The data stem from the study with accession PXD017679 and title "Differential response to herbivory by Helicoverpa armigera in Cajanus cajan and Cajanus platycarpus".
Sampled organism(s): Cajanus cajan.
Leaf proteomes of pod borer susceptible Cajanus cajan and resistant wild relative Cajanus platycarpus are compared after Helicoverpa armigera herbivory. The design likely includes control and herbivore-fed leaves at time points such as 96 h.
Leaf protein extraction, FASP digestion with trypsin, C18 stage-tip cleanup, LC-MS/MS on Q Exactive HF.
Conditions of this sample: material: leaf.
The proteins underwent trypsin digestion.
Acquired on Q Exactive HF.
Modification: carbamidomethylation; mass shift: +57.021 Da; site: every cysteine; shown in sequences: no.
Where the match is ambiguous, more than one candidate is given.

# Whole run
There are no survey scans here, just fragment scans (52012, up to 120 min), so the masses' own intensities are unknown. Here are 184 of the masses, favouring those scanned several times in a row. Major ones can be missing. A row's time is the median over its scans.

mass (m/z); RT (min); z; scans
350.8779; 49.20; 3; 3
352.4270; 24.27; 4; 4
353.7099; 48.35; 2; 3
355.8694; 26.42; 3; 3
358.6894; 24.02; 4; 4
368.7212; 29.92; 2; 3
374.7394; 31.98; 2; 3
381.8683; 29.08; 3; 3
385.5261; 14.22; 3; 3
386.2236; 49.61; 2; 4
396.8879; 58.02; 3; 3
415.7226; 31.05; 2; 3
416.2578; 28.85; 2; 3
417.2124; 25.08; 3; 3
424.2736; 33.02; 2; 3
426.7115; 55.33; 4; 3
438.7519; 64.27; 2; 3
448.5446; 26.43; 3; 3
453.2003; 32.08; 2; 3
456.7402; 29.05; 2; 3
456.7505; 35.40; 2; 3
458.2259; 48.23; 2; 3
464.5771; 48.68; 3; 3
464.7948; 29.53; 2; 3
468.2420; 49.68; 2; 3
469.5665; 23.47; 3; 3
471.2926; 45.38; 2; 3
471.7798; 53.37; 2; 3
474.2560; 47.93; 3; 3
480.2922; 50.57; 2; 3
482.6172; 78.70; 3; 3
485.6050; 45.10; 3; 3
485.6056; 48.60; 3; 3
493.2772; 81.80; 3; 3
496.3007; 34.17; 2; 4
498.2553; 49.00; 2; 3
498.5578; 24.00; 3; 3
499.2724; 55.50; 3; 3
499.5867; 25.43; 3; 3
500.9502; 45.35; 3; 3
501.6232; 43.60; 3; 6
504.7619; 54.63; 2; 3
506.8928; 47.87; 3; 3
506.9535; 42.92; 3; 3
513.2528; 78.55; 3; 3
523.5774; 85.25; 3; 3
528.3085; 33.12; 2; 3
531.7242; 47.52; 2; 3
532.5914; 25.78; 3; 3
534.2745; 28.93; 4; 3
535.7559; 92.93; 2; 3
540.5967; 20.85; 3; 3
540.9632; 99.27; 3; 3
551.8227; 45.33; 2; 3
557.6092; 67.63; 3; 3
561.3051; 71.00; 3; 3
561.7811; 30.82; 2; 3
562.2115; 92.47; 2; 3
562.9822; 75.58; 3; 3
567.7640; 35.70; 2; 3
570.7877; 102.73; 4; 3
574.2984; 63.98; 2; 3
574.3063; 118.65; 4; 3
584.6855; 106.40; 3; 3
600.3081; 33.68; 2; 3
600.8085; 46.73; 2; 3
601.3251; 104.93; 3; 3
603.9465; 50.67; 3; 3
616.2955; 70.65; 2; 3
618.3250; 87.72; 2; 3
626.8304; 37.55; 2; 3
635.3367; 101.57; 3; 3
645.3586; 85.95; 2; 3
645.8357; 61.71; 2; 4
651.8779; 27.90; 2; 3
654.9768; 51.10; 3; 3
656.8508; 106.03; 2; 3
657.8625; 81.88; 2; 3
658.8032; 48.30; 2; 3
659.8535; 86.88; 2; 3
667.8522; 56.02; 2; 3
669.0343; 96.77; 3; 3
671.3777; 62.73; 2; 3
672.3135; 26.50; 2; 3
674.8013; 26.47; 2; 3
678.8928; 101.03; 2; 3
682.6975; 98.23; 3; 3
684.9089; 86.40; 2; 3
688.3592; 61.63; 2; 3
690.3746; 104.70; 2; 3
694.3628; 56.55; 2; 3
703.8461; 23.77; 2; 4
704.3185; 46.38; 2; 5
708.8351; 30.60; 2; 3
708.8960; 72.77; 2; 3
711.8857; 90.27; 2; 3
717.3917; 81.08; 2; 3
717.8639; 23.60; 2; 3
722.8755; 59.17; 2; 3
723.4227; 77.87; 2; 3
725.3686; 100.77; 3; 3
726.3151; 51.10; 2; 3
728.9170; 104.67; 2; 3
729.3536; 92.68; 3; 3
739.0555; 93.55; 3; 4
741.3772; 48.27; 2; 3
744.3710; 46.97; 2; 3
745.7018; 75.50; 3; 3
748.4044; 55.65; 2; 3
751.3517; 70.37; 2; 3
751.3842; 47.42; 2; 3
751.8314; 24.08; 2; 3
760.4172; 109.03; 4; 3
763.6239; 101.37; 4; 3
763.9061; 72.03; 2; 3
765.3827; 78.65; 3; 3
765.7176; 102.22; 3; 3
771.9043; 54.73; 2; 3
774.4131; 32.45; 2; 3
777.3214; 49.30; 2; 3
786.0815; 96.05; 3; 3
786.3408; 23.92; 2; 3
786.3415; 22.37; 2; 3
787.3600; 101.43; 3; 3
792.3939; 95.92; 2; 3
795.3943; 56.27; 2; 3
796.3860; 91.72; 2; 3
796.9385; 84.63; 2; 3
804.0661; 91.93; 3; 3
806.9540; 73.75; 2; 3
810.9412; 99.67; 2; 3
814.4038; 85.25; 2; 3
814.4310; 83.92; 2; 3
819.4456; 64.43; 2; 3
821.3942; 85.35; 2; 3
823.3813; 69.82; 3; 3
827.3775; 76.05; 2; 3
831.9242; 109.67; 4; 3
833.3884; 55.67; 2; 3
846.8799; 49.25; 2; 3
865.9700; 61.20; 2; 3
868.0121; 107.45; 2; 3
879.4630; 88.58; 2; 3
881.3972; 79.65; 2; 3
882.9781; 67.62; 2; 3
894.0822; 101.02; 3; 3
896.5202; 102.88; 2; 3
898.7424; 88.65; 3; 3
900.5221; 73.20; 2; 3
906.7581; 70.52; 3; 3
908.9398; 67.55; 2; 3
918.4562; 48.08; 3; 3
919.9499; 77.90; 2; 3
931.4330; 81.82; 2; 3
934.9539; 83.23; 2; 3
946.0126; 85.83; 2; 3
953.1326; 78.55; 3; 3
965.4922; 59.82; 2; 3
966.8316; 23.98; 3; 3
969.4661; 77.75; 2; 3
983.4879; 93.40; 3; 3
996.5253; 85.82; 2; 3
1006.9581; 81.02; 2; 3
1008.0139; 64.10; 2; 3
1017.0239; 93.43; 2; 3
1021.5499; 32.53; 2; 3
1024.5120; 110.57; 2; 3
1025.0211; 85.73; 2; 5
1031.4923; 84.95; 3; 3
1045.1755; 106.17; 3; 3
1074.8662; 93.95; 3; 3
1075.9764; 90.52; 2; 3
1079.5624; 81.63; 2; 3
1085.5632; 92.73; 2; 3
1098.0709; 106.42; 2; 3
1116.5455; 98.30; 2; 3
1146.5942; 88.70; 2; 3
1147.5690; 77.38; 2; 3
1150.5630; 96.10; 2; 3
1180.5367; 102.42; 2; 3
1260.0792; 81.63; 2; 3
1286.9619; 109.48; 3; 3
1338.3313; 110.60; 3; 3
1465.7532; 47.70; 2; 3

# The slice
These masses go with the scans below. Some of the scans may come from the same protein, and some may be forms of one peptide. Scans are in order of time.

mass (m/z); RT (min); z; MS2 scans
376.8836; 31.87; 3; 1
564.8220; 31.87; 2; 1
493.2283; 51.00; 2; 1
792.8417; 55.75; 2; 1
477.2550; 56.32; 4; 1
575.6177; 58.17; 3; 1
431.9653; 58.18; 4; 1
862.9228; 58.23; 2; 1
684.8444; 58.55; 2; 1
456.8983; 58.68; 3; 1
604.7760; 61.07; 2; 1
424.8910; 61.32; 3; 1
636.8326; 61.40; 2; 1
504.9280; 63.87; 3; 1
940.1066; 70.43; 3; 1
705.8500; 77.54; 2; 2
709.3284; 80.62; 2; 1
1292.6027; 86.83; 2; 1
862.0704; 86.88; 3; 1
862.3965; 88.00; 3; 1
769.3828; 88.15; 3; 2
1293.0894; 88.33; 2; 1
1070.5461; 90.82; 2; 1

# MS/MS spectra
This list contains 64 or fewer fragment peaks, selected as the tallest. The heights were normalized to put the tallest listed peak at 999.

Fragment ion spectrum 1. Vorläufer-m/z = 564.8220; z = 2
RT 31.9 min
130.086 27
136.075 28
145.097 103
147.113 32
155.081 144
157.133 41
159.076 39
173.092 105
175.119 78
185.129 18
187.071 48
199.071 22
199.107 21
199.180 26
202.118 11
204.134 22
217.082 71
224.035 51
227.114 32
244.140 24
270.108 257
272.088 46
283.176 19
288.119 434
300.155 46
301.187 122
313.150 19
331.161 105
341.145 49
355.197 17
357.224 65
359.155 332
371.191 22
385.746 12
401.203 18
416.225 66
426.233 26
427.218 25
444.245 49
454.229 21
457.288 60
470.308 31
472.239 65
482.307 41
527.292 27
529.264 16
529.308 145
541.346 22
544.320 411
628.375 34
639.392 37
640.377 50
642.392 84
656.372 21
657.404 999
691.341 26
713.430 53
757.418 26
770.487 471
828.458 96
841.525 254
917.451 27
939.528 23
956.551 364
Peptide: ATDAIISRPGK - almost certain, 99%
Protein: Isocitrate dehydrogenase [NADP] (KK1_001019, A0A151SJ56)
Annotation: y6 (657.404); y7 (770.487); b3 (288.119); y5 (544.320); y9 (956.551); b4 (359.155); b3-H2O (270.108); y8 (841.525); y10^2+ (529.308); b2-H2O (155.081); y3 (301.187); a4 (331.161); b2 (173.092); a2 (145.097); b8 (828.458); internal TD (217.082); internal ISR (357.224); b5 (472.239); y4 (457.288); y6-NH3 (640.377); b4-H2O (341.145); a5 (444.245); internal DA (187.071); internal DAI (300.155); internal AI-CO (157.133); internal DA-CO (159.076); y6-H2O (639.392); y1 (147.113); internal IISR (470.308); y1-NH3 (130.086); y5-NH3 (527.292); internal SR (244.140); y9-NH3 (939.528); internal TD-H2O (199.071); y2 (204.134); b5-H2O (454.229); y3-H2O (283.176); internal TDAI (401.203); internal AI (185.129); y7^2+ (385.746)

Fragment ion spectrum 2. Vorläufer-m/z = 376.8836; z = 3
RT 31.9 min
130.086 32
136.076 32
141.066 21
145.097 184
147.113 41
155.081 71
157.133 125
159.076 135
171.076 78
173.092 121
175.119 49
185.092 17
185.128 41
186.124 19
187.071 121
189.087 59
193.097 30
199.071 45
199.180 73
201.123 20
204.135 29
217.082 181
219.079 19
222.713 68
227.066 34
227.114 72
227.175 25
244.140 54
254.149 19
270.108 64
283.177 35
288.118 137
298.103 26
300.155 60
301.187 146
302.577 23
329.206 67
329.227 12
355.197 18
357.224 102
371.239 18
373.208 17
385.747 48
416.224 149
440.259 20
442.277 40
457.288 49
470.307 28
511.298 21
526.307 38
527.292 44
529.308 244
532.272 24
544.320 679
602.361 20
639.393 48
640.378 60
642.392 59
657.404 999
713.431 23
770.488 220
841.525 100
The same neutral mass as scan 1, at another charge and at about the same time. Shared peaks include scan 1's y3, y4, y5, y6, y7, y7^2+, y8 and y10^2+.
Peptide: ATDAIISRPGK - almost certain, 99%
Protein: Isocitrate dehydrogenase [NADP] (KK1_001019, A0A151SJ56)
Annotation: y6 (657.404); y5 (544.320); y10^2+ (529.308); y7 (770.488); a2 (145.097); internal TD (217.082); y3 (301.187); b3 (288.118); internal DA-CO (159.076); internal AI-CO (157.133); b2 (173.092); internal DA (187.071); internal ISR (357.224); y8 (841.525); internal II-CO (199.180); b2-H2O (155.081); y6^2+ (329.206); b3-H2O (270.108); internal DAI (300.155); y6-NH3 (640.378); internal TD-CO (189.087); internal SR (244.140); y4 (457.288); y6-H2O (639.393); y7^2+ (385.747); internal TD-H2O (199.071); y5-NH3 (527.292); y1 (147.113); internal AI (185.128); y5-H2O (526.307); y3-H2O (283.177); y1-NH3 (130.086); y2 (204.135); internal IISR (470.307); internal II (227.175); y4-NH3 (440.259); internal IS (201.123); y2-H2O (186.124)

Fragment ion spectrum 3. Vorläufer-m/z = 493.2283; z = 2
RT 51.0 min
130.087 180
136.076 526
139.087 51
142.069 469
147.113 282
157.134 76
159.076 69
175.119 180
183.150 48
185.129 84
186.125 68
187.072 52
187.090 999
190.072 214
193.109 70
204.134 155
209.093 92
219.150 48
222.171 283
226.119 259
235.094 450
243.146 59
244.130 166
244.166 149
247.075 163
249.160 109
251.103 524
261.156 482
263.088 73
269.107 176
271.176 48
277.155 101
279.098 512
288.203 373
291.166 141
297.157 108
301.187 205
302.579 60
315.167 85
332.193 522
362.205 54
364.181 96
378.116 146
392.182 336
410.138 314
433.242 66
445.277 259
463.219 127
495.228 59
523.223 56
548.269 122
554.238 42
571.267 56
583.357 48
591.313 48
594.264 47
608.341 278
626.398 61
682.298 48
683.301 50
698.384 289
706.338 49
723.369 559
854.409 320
Peptide: MMDYLANK - almost certain, 99%
Protein: phosphoglycolate phosphatase (KK1_018788, A0A151TAW7)
Annotation: y6 (723.369); imm Y (136.076); y3 (332.193); y2 (261.156); a2 (235.094); internal DYL (392.182); y7 (854.409); internal MDY (410.138); y1 (147.113); y5 (608.341); y4 (445.277); y1-NH3 (130.087); y2-NH3 (244.130); b3 (378.116); internal DYLA (463.219); y3-NH3 (315.167); b2 (263.088); y2-H2O (243.146); internal MDYL (523.223); y6-NH3 (706.338); y5-NH3 (591.313)

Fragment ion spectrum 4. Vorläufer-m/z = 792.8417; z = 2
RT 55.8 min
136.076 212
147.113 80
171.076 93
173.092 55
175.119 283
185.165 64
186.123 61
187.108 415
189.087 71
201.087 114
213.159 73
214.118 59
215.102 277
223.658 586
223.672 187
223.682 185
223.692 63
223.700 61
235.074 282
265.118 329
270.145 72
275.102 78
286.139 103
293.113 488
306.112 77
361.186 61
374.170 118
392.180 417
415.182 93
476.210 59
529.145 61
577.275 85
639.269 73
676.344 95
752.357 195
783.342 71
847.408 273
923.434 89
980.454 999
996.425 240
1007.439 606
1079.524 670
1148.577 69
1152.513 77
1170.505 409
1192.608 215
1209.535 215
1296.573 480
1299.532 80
Peptide: DVAEYCGNVELCR - almost certain, 99%
Protein: S-methyl-5-thioribose kinase (KK1_008044, A0A151U7P3)
Annotation: y8 (1007.439); a2 (187.108); y9 (1170.505); y1 (175.119); b2 (215.102); y7 (847.408); imm Y (136.076); b3 (286.139); y5 (676.344); b4 (415.182); y4 (577.275); y10 (1299.532)
Looks chimeric with: STVSGGVEDIYGEDR, charge 2, m/z 792.36; its peaks: b2 (189.087); y4 (476.210); y5 (639.269); y6 (752.357); y8 (996.425); y10 (1152.513); y11 (1209.535); y12 (1296.573)

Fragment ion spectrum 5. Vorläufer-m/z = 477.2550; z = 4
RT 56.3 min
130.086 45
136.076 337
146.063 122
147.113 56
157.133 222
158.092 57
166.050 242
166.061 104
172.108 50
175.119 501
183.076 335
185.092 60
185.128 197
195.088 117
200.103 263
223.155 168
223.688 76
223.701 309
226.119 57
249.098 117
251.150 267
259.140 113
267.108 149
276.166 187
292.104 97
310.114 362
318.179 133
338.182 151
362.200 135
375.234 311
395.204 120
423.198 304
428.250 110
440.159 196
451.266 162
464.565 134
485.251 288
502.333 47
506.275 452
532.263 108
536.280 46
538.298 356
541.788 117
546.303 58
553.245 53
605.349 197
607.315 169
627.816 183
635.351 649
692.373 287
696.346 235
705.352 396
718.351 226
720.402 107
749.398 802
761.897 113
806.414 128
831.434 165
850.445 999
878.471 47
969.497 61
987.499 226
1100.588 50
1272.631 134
Peptide: AQALIHGDLHTGSVMVTR - almost certain, 99%
Protein: S-methyl-5-thioribose kinase (KK1_008044, A0A151U7P3)
Annotation: y8 (850.445); y7 (749.398); y1 (175.119); y4 (506.275); y13^2+ (705.352); internal HGD (310.114); b2-NH3 (183.076); y3 (375.234); internal IHGD (423.198); y9-H2O^2+ (485.251); y6 (692.373); internal IH (251.150); b2 (200.103); y13-H2O^2+ (696.346); y9 (987.499); internal AL-CO (157.133); y5 (605.349); internal AL (185.128); y2 (276.166); y12-H2O^2+ (627.816); internal IH-CO (223.155); y6-NH3^2+ (338.182); y12 (1272.631); b8 (806.414); y10-H2O^2+ (541.788); internal HG (195.088); y14^2+ (761.897); y2-NH3 (259.140); y9-H2O (969.497); y1-NH3 (158.092); y10 (1100.588); a2 (172.108)

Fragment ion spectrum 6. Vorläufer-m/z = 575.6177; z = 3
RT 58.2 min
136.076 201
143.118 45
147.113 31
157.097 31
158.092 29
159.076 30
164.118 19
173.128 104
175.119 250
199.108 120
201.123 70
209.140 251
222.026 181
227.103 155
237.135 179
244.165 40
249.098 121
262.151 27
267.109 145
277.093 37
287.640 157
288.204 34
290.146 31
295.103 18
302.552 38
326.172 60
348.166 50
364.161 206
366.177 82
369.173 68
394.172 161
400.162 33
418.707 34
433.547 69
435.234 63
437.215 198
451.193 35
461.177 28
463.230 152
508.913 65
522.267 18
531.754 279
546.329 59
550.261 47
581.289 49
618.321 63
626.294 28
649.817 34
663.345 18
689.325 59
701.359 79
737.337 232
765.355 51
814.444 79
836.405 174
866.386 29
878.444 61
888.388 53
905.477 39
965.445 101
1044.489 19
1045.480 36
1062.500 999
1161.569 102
Peptide: LSPEHVPEVYHFDR - almost certain, 99%
Protein: S-methyl-5-thioribose kinase (KK1_008044, A0A151U7P3)
Annotation: y8 (1062.500); y8^2+ (531.754); internal HV-CO (209.140); y1 (175.119); y5 (737.337); internal PEH (364.161); imm Y (136.076); y3 (437.215); internal HV (237.135); y6 (836.405); y4^2+ (287.640); internal PE (227.103); internal PEHV (463.230); internal EH (267.109); internal EH-H2O (249.098); internal PE-CO (199.108); a2 (173.128); y9 (1161.569); y7 (965.445); internal EHV (366.177); b2 (201.123); y5^2+ (369.173); y12^3+ (508.913); internal VPE (326.172); internal PEHVPE (689.325); internal EHV-H2O (348.166); y9^2+ (581.289); y8-NH3 (1045.480); internal SPEH (451.193); y10^2+ (649.817); y6^2+ (418.707); internal HFD (400.162); y2 (290.146); y1-NH3 (158.092); internal PEVYH (626.294); y8-H2O (1044.489); b6 (663.345)

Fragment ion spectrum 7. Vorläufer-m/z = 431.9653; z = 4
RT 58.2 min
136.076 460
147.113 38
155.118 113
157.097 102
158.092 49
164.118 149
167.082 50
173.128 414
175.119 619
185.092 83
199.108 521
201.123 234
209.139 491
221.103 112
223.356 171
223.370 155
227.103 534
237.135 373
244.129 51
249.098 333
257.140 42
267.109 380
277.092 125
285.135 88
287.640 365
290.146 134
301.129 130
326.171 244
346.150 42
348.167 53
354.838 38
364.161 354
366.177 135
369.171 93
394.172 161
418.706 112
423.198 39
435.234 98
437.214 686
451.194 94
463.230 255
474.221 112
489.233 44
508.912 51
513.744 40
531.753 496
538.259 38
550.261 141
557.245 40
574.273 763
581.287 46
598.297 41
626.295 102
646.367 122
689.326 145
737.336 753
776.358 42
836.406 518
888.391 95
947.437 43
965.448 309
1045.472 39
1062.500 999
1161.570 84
The same neutral mass as scan 6, at another charge and at about the same time. Recurring here: scan 6's y6, y6^2+, y7, y8, y8^2+, y9, y9^2+ and y12^3+.
Peptide: LSPEHVPEVYHFDR - almost certain, 99%
Protein: S-methyl-5-thioribose kinase (KK1_008044, A0A151U7P3)
Annotation: y8 (1062.500); y4 (574.273); y5 (737.336); y3 (437.214); y1 (175.119); internal PE (227.103); internal PE-CO (199.108); y6 (836.406); y8^2+ (531.753); internal HV-CO (209.139); imm Y (136.076); a2 (173.128); internal EH (267.109); internal HV (237.135); y4^2+ (287.640); internal PEH (364.161); internal EH-H2O (249.098); y7 (965.448); internal PEHV (463.230); internal VPE (326.171); b2 (201.123); internal PEHVPE (689.326); internal EHV (366.177); y2 (290.146); internal YH (301.129); y6^2+ (418.706); y7-H2O^2+ (474.221); internal PEVYH (626.295); internal SP-CO (157.097); internal SPEH (451.194); y5^2+ (369.171); internal HF (285.135); y9 (1161.570); internal SP (185.092); internal EHV-H2O (348.167); y12^3+ (508.912); internal SP-H2O (167.082); y1-NH3 (158.092); y9^2+ (581.287); internal PEVY (489.233); y7-H2O (947.437); internal PEH-H2O (346.150); internal HF-CO (257.140); y4-NH3 (557.245); y8-NH3 (1045.472); y8^3+ (354.838)

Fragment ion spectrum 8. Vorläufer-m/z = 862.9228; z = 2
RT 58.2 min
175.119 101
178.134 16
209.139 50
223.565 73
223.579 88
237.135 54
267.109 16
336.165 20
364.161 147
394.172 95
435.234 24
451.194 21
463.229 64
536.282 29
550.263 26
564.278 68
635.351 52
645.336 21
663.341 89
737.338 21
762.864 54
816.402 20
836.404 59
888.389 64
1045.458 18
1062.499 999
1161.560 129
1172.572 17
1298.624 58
The same neutral mass as scan 6, at another charge and at about the same time. Shared peaks include that scan's b6, y1, y5, y6, y8 and y9.
Peptide: LSPEHVPEVYHFDR - almost certain, 99%
Protein: S-methyl-5-thioribose kinase (KK1_008044, A0A151U7P3)
Annotation: y8 (1062.499); internal PEH (364.161); y9 (1161.560); y1 (175.119); b6 (663.341); b5 (564.278); internal PEHV (463.229); y6 (836.404); y10 (1298.624); internal HV (237.135); y12^2+ (762.864); a6 (635.351); internal HV-CO (209.139); a5 (536.282); y5 (737.338); internal SPEH (451.194); b6-H2O (645.336); internal EH (267.109)

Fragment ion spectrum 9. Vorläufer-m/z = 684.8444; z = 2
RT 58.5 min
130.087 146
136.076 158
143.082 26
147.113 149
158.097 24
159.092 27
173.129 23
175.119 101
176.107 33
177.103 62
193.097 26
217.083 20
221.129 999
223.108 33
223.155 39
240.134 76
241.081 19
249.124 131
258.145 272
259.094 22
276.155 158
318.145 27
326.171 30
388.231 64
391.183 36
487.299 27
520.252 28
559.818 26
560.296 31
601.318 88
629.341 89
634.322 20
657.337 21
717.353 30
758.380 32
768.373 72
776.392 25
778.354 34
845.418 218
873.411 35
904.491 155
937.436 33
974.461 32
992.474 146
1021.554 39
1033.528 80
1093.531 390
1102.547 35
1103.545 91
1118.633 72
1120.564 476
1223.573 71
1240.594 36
Peptide: TFSEFRPLDEK - almost certain, 99%
Protein: S-methyl-5-thioribose kinase (KK1_008044, A0A151U7P3)
Annotation: a2 (221.129); y9 (1120.564); b9 (1093.531); y2-H2O (258.145); y2 (276.155); y7 (904.491); y1 (147.113); y1-NH3 (130.087); b2 (249.124); y9-NH3 (1103.545); y5 (601.318); y8 (1033.528); b6 (768.373); y3 (391.183); y9-H2O (1102.547); internal PLD (326.171); internal SEFR (520.252); b3-H2O (318.145); y10^2+ (634.322); internal SE (217.083)
Looks chimeric with: EDEERLDEVGYDDVGGVR, charge 3, m/z 684.64; its peaks: y1 (175.119); y4 (388.231); y5 (487.299); y7 (717.353); y9 (937.436)

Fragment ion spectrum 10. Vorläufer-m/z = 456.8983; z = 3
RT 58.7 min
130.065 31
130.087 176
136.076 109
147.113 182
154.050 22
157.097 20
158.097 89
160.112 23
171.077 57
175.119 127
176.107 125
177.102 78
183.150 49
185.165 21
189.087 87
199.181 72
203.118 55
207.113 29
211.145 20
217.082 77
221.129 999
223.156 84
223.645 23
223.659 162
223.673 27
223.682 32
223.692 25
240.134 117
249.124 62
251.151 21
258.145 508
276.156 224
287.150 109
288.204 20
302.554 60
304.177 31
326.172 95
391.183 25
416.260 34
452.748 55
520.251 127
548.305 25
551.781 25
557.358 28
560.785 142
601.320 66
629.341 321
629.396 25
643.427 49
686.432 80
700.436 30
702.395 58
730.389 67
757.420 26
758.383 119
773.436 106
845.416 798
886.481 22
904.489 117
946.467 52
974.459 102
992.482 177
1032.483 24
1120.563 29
The same neutral mass as scan 9, at another charge and at about the same time. Recurring here: scan 9's b2, y1, y2, y3, y5, y7 and y9.
Peptide: TFSEFRPLDEK - almost certain, 99%
Protein: S-methyl-5-thioribose kinase (KK1_008044, A0A151U7P3)
Annotation: a2 (221.129); y2-H2O (258.145); y2 (276.156); y1 (147.113); y1-NH3 (130.087); y9^2+ (560.785); internal SEFR (520.251); y7 (904.489); internal PLD (326.172); y5 (601.320); b2 (249.124); y7^2+ (452.748); y9 (1120.563); y6 (757.420); y3 (391.183); y9-H2O^2+ (551.781); y7-H2O (886.481)

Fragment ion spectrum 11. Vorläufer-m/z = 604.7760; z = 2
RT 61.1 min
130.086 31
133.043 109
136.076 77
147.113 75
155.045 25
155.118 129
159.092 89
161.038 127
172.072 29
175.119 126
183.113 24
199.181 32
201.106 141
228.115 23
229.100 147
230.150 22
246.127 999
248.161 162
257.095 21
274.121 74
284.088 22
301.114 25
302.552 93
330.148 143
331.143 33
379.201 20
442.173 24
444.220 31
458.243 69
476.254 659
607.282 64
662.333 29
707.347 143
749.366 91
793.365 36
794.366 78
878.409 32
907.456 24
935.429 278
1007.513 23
Peptide: CIGESWPMTK - almost certain, 99%
Protein: S-methyl-5-thioribose kinase (KK1_008044, A0A151U7P3)
Annotation: a2 (246.127); y4 (476.254); y8 (935.429); y2 (248.161); internal PM (229.100); internal PMT (330.148); internal PM-CO (201.106); a1 (133.043); y6 (749.366); imm W (159.092); y1 (147.113); b2 (274.121); y4-H2O (458.243); b3 (331.143); y7 (878.409); y1-NH3 (130.086); y5 (662.333); b4-H2O (442.173); y2-H2O (230.150); y3 (379.201)

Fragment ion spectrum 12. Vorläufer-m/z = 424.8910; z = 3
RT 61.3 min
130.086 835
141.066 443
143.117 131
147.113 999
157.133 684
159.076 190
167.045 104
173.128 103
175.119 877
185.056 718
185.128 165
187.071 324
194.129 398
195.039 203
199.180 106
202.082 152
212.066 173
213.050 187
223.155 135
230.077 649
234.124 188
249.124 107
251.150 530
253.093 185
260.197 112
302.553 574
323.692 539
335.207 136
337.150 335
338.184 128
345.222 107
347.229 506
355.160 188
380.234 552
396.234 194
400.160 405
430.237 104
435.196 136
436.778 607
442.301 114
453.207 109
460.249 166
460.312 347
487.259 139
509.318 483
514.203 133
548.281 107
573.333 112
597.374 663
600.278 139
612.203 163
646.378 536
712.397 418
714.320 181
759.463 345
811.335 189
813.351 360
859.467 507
Peptide: LADNFDHLSIK - almost certain, 99%
Protein: S-methyl-5-thioribose kinase (KK1_008044, A0A151U7P3)
Annotation: y1 (147.113); y1-NH3 (130.086); a2 (157.133); y5 (597.374); y7 (859.467); y3 (347.229); y6 (712.397); internal FDH (400.160); b7 (813.351); y4 (460.312); b2 (185.128); y8^2+ (487.259); internal NFDH (514.203); internal HLS (338.184); y4-H2O (442.301); y2 (260.197); internal DHLS (453.207); y7^2+ (430.237)

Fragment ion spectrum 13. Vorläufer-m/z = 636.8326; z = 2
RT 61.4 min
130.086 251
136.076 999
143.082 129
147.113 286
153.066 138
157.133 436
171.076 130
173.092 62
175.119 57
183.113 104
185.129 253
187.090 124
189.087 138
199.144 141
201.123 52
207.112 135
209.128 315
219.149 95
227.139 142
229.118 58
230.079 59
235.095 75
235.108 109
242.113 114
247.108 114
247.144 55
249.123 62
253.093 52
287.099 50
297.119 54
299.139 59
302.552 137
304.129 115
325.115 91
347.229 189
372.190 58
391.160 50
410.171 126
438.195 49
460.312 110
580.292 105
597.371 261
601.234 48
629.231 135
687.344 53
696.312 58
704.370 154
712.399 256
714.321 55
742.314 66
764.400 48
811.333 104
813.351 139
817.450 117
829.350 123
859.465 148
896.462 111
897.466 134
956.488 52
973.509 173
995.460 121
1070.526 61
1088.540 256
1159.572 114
Same neutral mass as scan 12, at another charge and at about the same time. The peaks in common include that scan's b2, b7, y1, y3, y4, y5, y6 and y7.
Peptide: LADNFDHLSIK - almost certain, 99%
Protein: S-methyl-5-thioribose kinase (KK1_008044, A0A151U7P3)
Annotation: a2 (157.133); y1 (147.113); y5 (597.371); y9 (1088.540); y6 (712.399); b2 (185.129); y1-NH3 (130.086); y3 (347.229); y8 (973.509); y7 (859.465); b7 (813.351); b9-H2O (995.460); y10 (1159.572); y4 (460.312); y10^2+ (580.292); y9-H2O (1070.526); y8-NH3 (956.488)

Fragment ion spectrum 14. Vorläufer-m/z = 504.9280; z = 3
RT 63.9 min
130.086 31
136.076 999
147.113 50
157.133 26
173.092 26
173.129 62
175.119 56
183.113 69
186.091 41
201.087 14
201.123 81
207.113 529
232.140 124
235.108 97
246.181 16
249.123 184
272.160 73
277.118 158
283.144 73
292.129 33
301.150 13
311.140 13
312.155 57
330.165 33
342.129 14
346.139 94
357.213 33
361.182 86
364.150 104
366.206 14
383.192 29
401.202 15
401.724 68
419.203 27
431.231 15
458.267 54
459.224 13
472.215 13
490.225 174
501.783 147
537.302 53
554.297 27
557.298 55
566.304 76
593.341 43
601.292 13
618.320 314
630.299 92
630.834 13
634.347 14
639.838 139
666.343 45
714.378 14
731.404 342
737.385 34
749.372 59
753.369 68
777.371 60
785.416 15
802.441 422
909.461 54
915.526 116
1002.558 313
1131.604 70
Peptide: AYFESLALKEEGR - almost certain, 99%
Protein: S-methyl-5-thioribose kinase (KK1_008044, A0A151U7P3)
Annotation: imm Y (136.076); a2 (207.113); y7 (802.441); y6 (731.404); y5 (618.320); y9 (1002.558); internal FE-CO (249.123); y4 (490.225); internal FE (277.118); y9^2+ (501.783); y11^2+ (639.838); y2 (232.140); y8 (915.526); internal FES (364.150); b2 (235.108); internal FES-H2O (346.139); y3 (361.182); internal SL (201.123); y10^2+ (566.304); internal YF-CO (283.144); internal SLA (272.160); y10 (1131.604); internal SL-H2O (183.113); y7^2+ (401.724); internal SL-CO (173.129); internal ESL-H2O (312.155); y1 (175.119); y10-H2O^2+ (557.298); y8^2+ (458.267); internal ESL (330.165); internal ESLA (401.202); y7-NH3 (785.416); y6^2+ (366.206); y6-NH3 (714.378); y11-H2O^2+ (630.834); y4-H2O (472.215); internal YF (311.140); y5-NH3 (601.292); y5-NH3^2+ (301.150)
Looks chimeric with: DFRPGGFAEYQVK, charge 3, m/z 505.25; its peaks: y1 (147.113); y2 (246.181); b3 (419.203); y4 (537.302); b6 (630.299); y5 (666.343); y6 (737.385); b7 (777.371)

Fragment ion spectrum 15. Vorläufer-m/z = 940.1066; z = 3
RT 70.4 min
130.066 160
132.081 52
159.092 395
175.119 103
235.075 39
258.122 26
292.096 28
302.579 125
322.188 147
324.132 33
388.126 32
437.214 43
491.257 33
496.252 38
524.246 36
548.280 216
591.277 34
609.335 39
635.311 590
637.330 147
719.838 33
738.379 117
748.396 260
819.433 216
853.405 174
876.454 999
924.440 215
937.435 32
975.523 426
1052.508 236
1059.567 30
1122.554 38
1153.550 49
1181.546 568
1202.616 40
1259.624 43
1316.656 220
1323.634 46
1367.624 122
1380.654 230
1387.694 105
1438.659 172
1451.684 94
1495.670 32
Peptide: DAVTHLTDAQEWAGGGSM(ox)VGAISGSTQR - almost certain, 99%
Protein: phosphoglycolate phosphatase (KK1_018788, A0A151TAW7)
Annotation: y9 (876.454); y6 (635.311); b11 (1181.546); y10 (975.523); imm W (159.092); y7 (748.396); b10 (1052.508); y15 (1380.654); y15-CH4SO (1316.656); y8 (819.433); y5 (548.280); b9 (924.440); b8 (853.405); b13 (1438.659); b6 (637.330); b12 (1367.624); b7 (738.379); y16-CH4SO (1387.694); y1 (175.119); y16 (1451.684); a11 (1153.550); y14 (1323.634); y13-CH4SO (1202.616); internal SM(ox) (235.075); a6 (609.335); a5 (496.252); y11 (1122.554); b5 (524.246); b11^2+ (591.277); b13^2+ (719.838); y4 (491.257); b14 (1495.670); internal GSM(ox) (292.096); internal WA (258.122)

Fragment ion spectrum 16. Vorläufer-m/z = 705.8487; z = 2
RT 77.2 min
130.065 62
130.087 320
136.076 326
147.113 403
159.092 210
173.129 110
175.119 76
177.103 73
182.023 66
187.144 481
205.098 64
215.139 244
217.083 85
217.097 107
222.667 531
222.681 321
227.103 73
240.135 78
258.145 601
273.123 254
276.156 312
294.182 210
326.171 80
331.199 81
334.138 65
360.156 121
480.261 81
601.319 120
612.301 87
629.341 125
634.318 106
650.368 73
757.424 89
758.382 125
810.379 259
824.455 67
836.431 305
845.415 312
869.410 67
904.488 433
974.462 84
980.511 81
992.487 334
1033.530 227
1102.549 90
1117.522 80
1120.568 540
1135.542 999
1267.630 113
Against scan 9, the neutral mass is about 42.01 Da heavier. Shared peaks include scan 9's y1, y2, y5, y7, y8, y9 and y10^2+. Shifted by that mass: scan 9's b6 to 810.379, b9 to 1135.542.
Peptide: (ac)-TFSEFRPLDEK - almost certain, 99%
Protein: S-methyl-5-thioribose kinase (KK1_008044, A0A151U7P3)
Annotation: b9 (1135.542); y2-H2O (258.145); y9 (1120.568); y7 (904.488); y1 (147.113); y1-NH3 (130.087); y2 (276.156); b6 (810.379); b2-H2O (273.123); y8 (1033.530); b3-H2O (360.156); y5 (601.319); y10 (1267.630); y10^2+ (634.318); y9-H2O (1102.549); y6 (757.424); internal SE (217.083); internal PLD (326.171); b9-H2O (1117.522)

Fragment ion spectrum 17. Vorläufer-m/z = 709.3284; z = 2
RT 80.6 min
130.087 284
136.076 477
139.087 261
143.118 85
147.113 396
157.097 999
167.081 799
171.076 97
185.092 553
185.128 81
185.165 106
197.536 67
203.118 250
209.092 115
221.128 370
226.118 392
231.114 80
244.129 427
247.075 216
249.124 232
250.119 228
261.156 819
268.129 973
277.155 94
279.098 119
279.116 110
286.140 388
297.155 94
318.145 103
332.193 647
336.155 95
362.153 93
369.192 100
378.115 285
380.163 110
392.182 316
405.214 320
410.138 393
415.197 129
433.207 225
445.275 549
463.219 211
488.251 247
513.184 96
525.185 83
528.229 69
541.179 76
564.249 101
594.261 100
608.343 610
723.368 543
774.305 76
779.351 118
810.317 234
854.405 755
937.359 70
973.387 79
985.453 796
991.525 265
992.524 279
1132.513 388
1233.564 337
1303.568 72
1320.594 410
Compared with scan 3, the neutral mass is about 432.20 Da heavier. Shared peaks include that scan's y1, y2, y3, y4, y5, y6 and y7. Moved by the same mass: scan 3's b3 to 810.317 (b7 here).
Peptide: PSTFMMDYLANK - almost certain, 99%
Protein: phosphoglycolate phosphatase (KK1_018788, A0A151TAW7)
Annotation: a2 (157.097); b3-H2O (268.129); y2 (261.156); b2-H2O (167.081); y8 (985.453); y7 (854.405); y3 (332.193); y5 (608.343); b2 (185.092); y4 (445.275); y6 (723.368); imm Y (136.076); y2-NH3 (244.129); y11 (1320.594); y1 (147.113); internal MDY (410.138); b3 (286.140); y9 (1132.513); internal TF-CO (221.128); y10 (1233.564); a4 (405.214); internal DYL (392.182); internal MMD (378.115); y1-NH3 (130.087); b7 (810.317); internal TF (249.124); b4 (433.207); internal MD (247.075); internal DYLA (463.219); b4-H2O (415.197); internal DY (279.098); internal FM (279.116); internal TFM (380.163); internal STF-H2O (318.145); b5 (564.249); internal STF (336.155); internal YL (277.155); internal TFM-H2O (362.153); internal FMMD (525.185); internal LA (185.128); internal TF-H2O (231.114); b8 (973.387); internal MMDY (541.179); y11-NH3 (1303.568)

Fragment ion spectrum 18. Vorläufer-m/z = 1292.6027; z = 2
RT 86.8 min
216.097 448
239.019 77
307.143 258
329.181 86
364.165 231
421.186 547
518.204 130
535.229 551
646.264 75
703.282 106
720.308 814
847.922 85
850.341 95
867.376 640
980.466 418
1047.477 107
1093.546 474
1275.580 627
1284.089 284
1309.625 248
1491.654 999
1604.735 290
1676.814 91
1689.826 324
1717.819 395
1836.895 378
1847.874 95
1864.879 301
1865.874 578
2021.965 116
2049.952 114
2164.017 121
Peptide: SQICMVGDRLDTDILFGQNGGCK - almost certain, 99%
Protein: phosphoglycolate phosphatase (KK1_018788, A0A151TAW7)
Annotation: b13 (1491.654); y7 (720.308); y8 (867.376); b11 (1275.580); y17 (1865.874); y5 (535.229); y4 (421.186); y10 (1093.546); b2 (216.097); y9 (980.466); b15 (1717.819); a16 (1836.895); a15 (1689.826); b16 (1864.879); b14 (1604.735); precursor-NH3^2+ (1284.089); y2 (307.143); y12 (1309.625); y3 (364.165); y5-NH3 (518.204); b19 (2164.017); a18 (2021.965); b18 (2049.952); b9 (1047.477); y7-NH3 (703.282); y8-NH3 (850.341); b16-NH3 (1847.874); y15-NH3 (1676.814); b3 (329.181); y6-NH3 (646.264)

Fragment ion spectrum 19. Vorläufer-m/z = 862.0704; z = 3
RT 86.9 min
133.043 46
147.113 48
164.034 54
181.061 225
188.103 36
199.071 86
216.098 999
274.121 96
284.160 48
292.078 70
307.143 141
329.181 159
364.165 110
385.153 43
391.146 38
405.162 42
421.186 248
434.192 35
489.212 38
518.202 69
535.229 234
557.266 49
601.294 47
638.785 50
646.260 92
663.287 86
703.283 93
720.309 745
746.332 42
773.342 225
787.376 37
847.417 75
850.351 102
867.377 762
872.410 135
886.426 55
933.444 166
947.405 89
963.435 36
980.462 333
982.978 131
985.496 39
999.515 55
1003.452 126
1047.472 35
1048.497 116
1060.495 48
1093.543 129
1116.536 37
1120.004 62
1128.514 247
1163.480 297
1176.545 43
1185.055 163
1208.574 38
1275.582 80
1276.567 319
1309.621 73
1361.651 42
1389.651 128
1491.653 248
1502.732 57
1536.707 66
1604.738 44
The same neutral mass as scan 18, at another charge and at about the same time. The peaks in common include scan 18's y3, y4, y5, y7, y8, y9, y10 and y12.
Peptide: SQICMVGDRLDTDILFGQNGGCK - almost certain, 99%
Protein: phosphoglycolate phosphatase (KK1_018788, A0A151TAW7)
Annotation: b2 (216.098); y8 (867.377); y7 (720.309); y9 (980.462); b13 (1491.653); y4 (421.186); y20^2+ (1128.514); y5 (535.229); y17^2+ (933.444); y21^2+ (1185.055); b3 (329.181); y2 (307.143); y18^2+ (982.978); y10 (1093.543); y19^2+ (1048.497); y3 (364.165); y8-NH3 (850.351); internal IC (274.121); y7-NH3 (703.283); y6-NH3 (646.260); y6 (663.287); b2-NH3 (199.071); b11 (1275.582); y15^2+ (847.417); y12 (1309.621); internal CM (292.078); y5-NH3 (518.202); y20-NH3^2+ (1120.004); y1 (147.113); imm C(cam) (133.043); b14 (1604.738); y21-NH3^2+ (1176.545); b13^2+ (746.332); internal ICM (405.162); internal CMV (391.146); b4 (489.212); y11 (1208.574); y9-NH3 (963.435); a2 (188.103); b9 (1047.472); y8^2+ (434.192)

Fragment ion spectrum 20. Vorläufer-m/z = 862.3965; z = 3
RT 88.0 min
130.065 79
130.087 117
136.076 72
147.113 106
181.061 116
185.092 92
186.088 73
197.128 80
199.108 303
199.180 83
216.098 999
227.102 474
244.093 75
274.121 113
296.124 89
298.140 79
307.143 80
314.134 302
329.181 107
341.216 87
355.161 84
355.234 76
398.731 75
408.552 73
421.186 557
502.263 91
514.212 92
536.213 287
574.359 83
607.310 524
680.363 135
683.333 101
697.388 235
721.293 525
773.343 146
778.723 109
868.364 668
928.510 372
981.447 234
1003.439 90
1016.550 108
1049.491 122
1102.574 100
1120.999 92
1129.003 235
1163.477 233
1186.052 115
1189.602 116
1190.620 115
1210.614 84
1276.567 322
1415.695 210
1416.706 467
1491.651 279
Compared with scan 18, this peptide measures about 0.98 Da heavier. Shared peaks include that scan's b2, b3, b13, y2 and y4. Moved by the same mass: scan 18's y5 to 536.213, y7 to 721.293, y8 to 868.364, y9 to 981.447.
Peptide: SQICMVGDRLDTDILFGQN(deam)GGCK - highly likely, 90%
Protein: phosphoglycolate phosphatase (KK1_018788, A0A151TAW7)
Annotation: b2 (216.098); y8 (868.364); y4 (421.186); y7 (721.293); y5 (536.213); b13 (1491.651); y20^2+ (1129.003); y9 (981.447); y1-NH3 (130.087); b3 (329.181); y1 (147.113); y2 (307.143)

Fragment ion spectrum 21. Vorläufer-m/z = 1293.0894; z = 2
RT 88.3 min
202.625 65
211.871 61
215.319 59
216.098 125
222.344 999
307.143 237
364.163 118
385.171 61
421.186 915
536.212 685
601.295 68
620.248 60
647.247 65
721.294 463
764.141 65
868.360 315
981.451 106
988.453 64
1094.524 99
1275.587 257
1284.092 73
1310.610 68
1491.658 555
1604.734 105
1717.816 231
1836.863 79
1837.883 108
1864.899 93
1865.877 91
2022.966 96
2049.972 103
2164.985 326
The same neutral mass as scan 20, in a different charge state and at about the same time. Recurring here: scan 20's b2, b13, y2, y4, y5, y7, y8 and y9.
Peptide: SQICMVGDRLDTDILFGQN(deam)GGCK - almost certain, 99%
Protein: phosphoglycolate phosphatase (KK1_018788, A0A151TAW7)
Annotation: y4 (421.186); y5 (536.212); b13 (1491.658); y7 (721.294); b19 (2164.985); y8 (868.360); b11 (1275.587); y2 (307.143); b15 (1717.816); b2 (216.098); y3 (364.163); y9 (981.451); b14 (1604.734); b18 (2049.972); y10 (1094.524); b16 (1864.899); precursor-H2O^2+ (1284.092); y12 (1310.610); y6-NH3 (647.247); b5 (620.248)

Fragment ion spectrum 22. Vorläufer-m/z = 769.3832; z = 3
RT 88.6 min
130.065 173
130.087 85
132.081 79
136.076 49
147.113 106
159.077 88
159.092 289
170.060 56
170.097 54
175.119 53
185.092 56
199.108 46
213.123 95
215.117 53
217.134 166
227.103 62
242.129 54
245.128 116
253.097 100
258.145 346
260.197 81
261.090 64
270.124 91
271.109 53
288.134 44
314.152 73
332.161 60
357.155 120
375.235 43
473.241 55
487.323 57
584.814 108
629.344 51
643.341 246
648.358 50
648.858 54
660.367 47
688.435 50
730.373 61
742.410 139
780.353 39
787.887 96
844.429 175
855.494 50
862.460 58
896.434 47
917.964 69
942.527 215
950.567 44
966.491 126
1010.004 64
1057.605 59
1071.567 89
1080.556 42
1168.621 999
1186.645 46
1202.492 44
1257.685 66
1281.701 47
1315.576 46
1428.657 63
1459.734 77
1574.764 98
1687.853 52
Peptide: WTSPFLDSDAEAVREDNLLK - almost certain, 99%
Protein: S-methyl-5-thioribose kinase (KK1_008044, A0A151U7P3)
Annotation: imm W (159.092); y15^2+ (844.429); internal PF-CO (217.134); y17^2+ (966.491); b3-H2O (357.155); internal PF (245.128); y1 (147.113); y14 (1574.764); y14^2+ (787.887); b2-H2O (270.124); y1-NH3 (130.087); y2 (260.197); y13 (1459.734); internal SPF-H2O (314.152); y16^2+ (917.964); y11 (1257.685); y18^2+ (1010.004); y13^2+ (730.373); internal SPF (332.161); y9 (1057.605); y4 (487.323); internal SP (185.092); internal PFLD (473.241); y15 (1687.853); y11^2+ (629.344); y10 (1186.645); b2 (288.134)

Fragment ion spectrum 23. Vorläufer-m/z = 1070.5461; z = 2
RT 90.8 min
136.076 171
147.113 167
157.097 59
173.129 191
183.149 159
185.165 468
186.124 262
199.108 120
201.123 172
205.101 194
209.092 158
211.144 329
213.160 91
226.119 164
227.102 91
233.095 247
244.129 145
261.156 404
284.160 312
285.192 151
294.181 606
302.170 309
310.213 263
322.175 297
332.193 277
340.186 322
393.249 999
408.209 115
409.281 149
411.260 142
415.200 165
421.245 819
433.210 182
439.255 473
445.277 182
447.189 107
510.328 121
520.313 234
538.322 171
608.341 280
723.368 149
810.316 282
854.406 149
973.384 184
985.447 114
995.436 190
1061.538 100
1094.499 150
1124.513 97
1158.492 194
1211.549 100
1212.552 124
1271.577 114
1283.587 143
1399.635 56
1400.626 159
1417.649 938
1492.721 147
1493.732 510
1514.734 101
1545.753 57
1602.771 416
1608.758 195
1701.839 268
Against scan 17, this peptide measures about 722.44 Da heavier. Shared peaks include scan 17's y1, y2, y3, y4, y5, y6, y7 and y8.
Peptide: EPLVVGKPSTFMMDYLANK - almost certain, 99%
Protein: phosphoglycolate phosphatase (KK1_018788, A0A151TAW7)
Annotation: y12 (1417.649); b4-H2O (421.245); b4 (439.255); internal LV-CO (185.165); y14 (1602.771); y2 (261.156); internal PL (211.144); b3 (340.186); b3-H2O (322.175); y5 (608.341); y3 (332.193); y15 (1701.839); internal PLV (310.213); internal GK (186.124); b5-H2O (520.313); internal PSTF (433.210); y4 (445.277); imm Y (136.076); b5 (538.322); y1 (147.113); y12-NH3 (1400.626); internal PL-CO (183.149); b2-H2O (209.092); internal VGK (285.192); internal PLVV (409.281); y6 (723.368); y7 (854.406); y2-NH3 (244.129); a4 (411.260); a5 (510.328); a2 (199.108); y8 (985.447); b14-H2O (1514.734); precursor-H2O^2+ (1061.538); b2 (227.102); internal LV (213.160); internal VG (157.097); y13 (1545.753); y12-H2O (1399.635)

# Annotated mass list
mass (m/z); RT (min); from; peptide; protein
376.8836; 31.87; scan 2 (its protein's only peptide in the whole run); ATDAIISRPGK; Isocitrate dehydrogenase [NADP] (A0A151SJ56) (rests on one peptide)
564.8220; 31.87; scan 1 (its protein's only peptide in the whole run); ATDAIISRPGK; Isocitrate dehydrogenase [NADP] (A0A151SJ56) (rests on one peptide)
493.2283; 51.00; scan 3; MMDYLANK; phosphoglycolate phosphatase (A0A151TAW7)
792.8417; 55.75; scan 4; DVAEYCGNVELCR; S-methyl-5-thioribose kinase (A0A151U7P3)
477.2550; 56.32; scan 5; AQALIHGDLHTGSVMVTR; S-methyl-5-thioribose kinase (A0A151U7P3)
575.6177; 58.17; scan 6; LSPEHVPEVYHFDR; S-methyl-5-thioribose kinase (A0A151U7P3)
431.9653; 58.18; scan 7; LSPEHVPEVYHFDR; S-methyl-5-thioribose kinase (A0A151U7P3)
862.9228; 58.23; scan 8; LSPEHVPEVYHFDR; S-methyl-5-thioribose kinase (A0A151U7P3)
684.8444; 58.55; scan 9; TFSEFRPLDEK; S-methyl-5-thioribose kinase (A0A151U7P3)
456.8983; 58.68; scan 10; TFSEFRPLDEK; S-methyl-5-thioribose kinase (A0A151U7P3)
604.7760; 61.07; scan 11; CIGESWPMTK; S-methyl-5-thioribose kinase (A0A151U7P3)
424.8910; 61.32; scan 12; LADNFDHLSIK; S-methyl-5-thioribose kinase (A0A151U7P3)
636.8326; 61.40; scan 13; LADNFDHLSIK; S-methyl-5-thioribose kinase (A0A151U7P3)
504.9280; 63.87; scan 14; AYFESLALKEEGR; S-methyl-5-thioribose kinase (A0A151U7P3)
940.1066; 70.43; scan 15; DAVTHLTDAQEWAGGGSM(ox)VGAISGSTQR; phosphoglycolate phosphatase (A0A151TAW7)
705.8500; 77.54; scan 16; (ac)-TFSEFRPLDEK; S-methyl-5-thioribose kinase (A0A151U7P3)
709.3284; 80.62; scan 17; PSTFMMDYLANK; phosphoglycolate phosphatase (A0A151TAW7)
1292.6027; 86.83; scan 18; SQICMVGDRLDTDILFGQNGGCK; phosphoglycolate phosphatase (A0A151TAW7)
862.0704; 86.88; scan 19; SQICMVGDRLDTDILFGQNGGCK; phosphoglycolate phosphatase (A0A151TAW7)
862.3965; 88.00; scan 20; SQICMVGDRLDTDILFGQN(deam)GGCK; phosphoglycolate phosphatase (A0A151TAW7)
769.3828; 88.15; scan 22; WTSPFLDSDAEAVREDNLLK; S-methyl-5-thioribose kinase (A0A151U7P3)
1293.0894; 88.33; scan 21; SQICMVGDRLDTDILFGQN(deam)GGCK; phosphoglycolate phosphatase (A0A151TAW7)
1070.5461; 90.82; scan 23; EPLVVGKPSTFMMDYLANK; phosphoglycolate phosphatase (A0A151TAW7)

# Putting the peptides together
- Scans 3, 15, 17, 18, 19, 20, 21 and 23: 5 peptides of phosphoglycolate phosphatase (KK1_018788, A0A151TAW7). These scans cover residues 254-300 and 306-328 of its 369 residues.
- Scans 4, 5, 6, 7, 8, 9, 10, 11, 12, 13, 14, 16 and 22: 8 peptides of S-methyl-5-thioribose kinase (KK1_008044, A0A151U7P3). These scans cover residues 2-12, 28-38, 69-78, 81-107, 165-177, 196-215 and 229-246 of its 417 residues.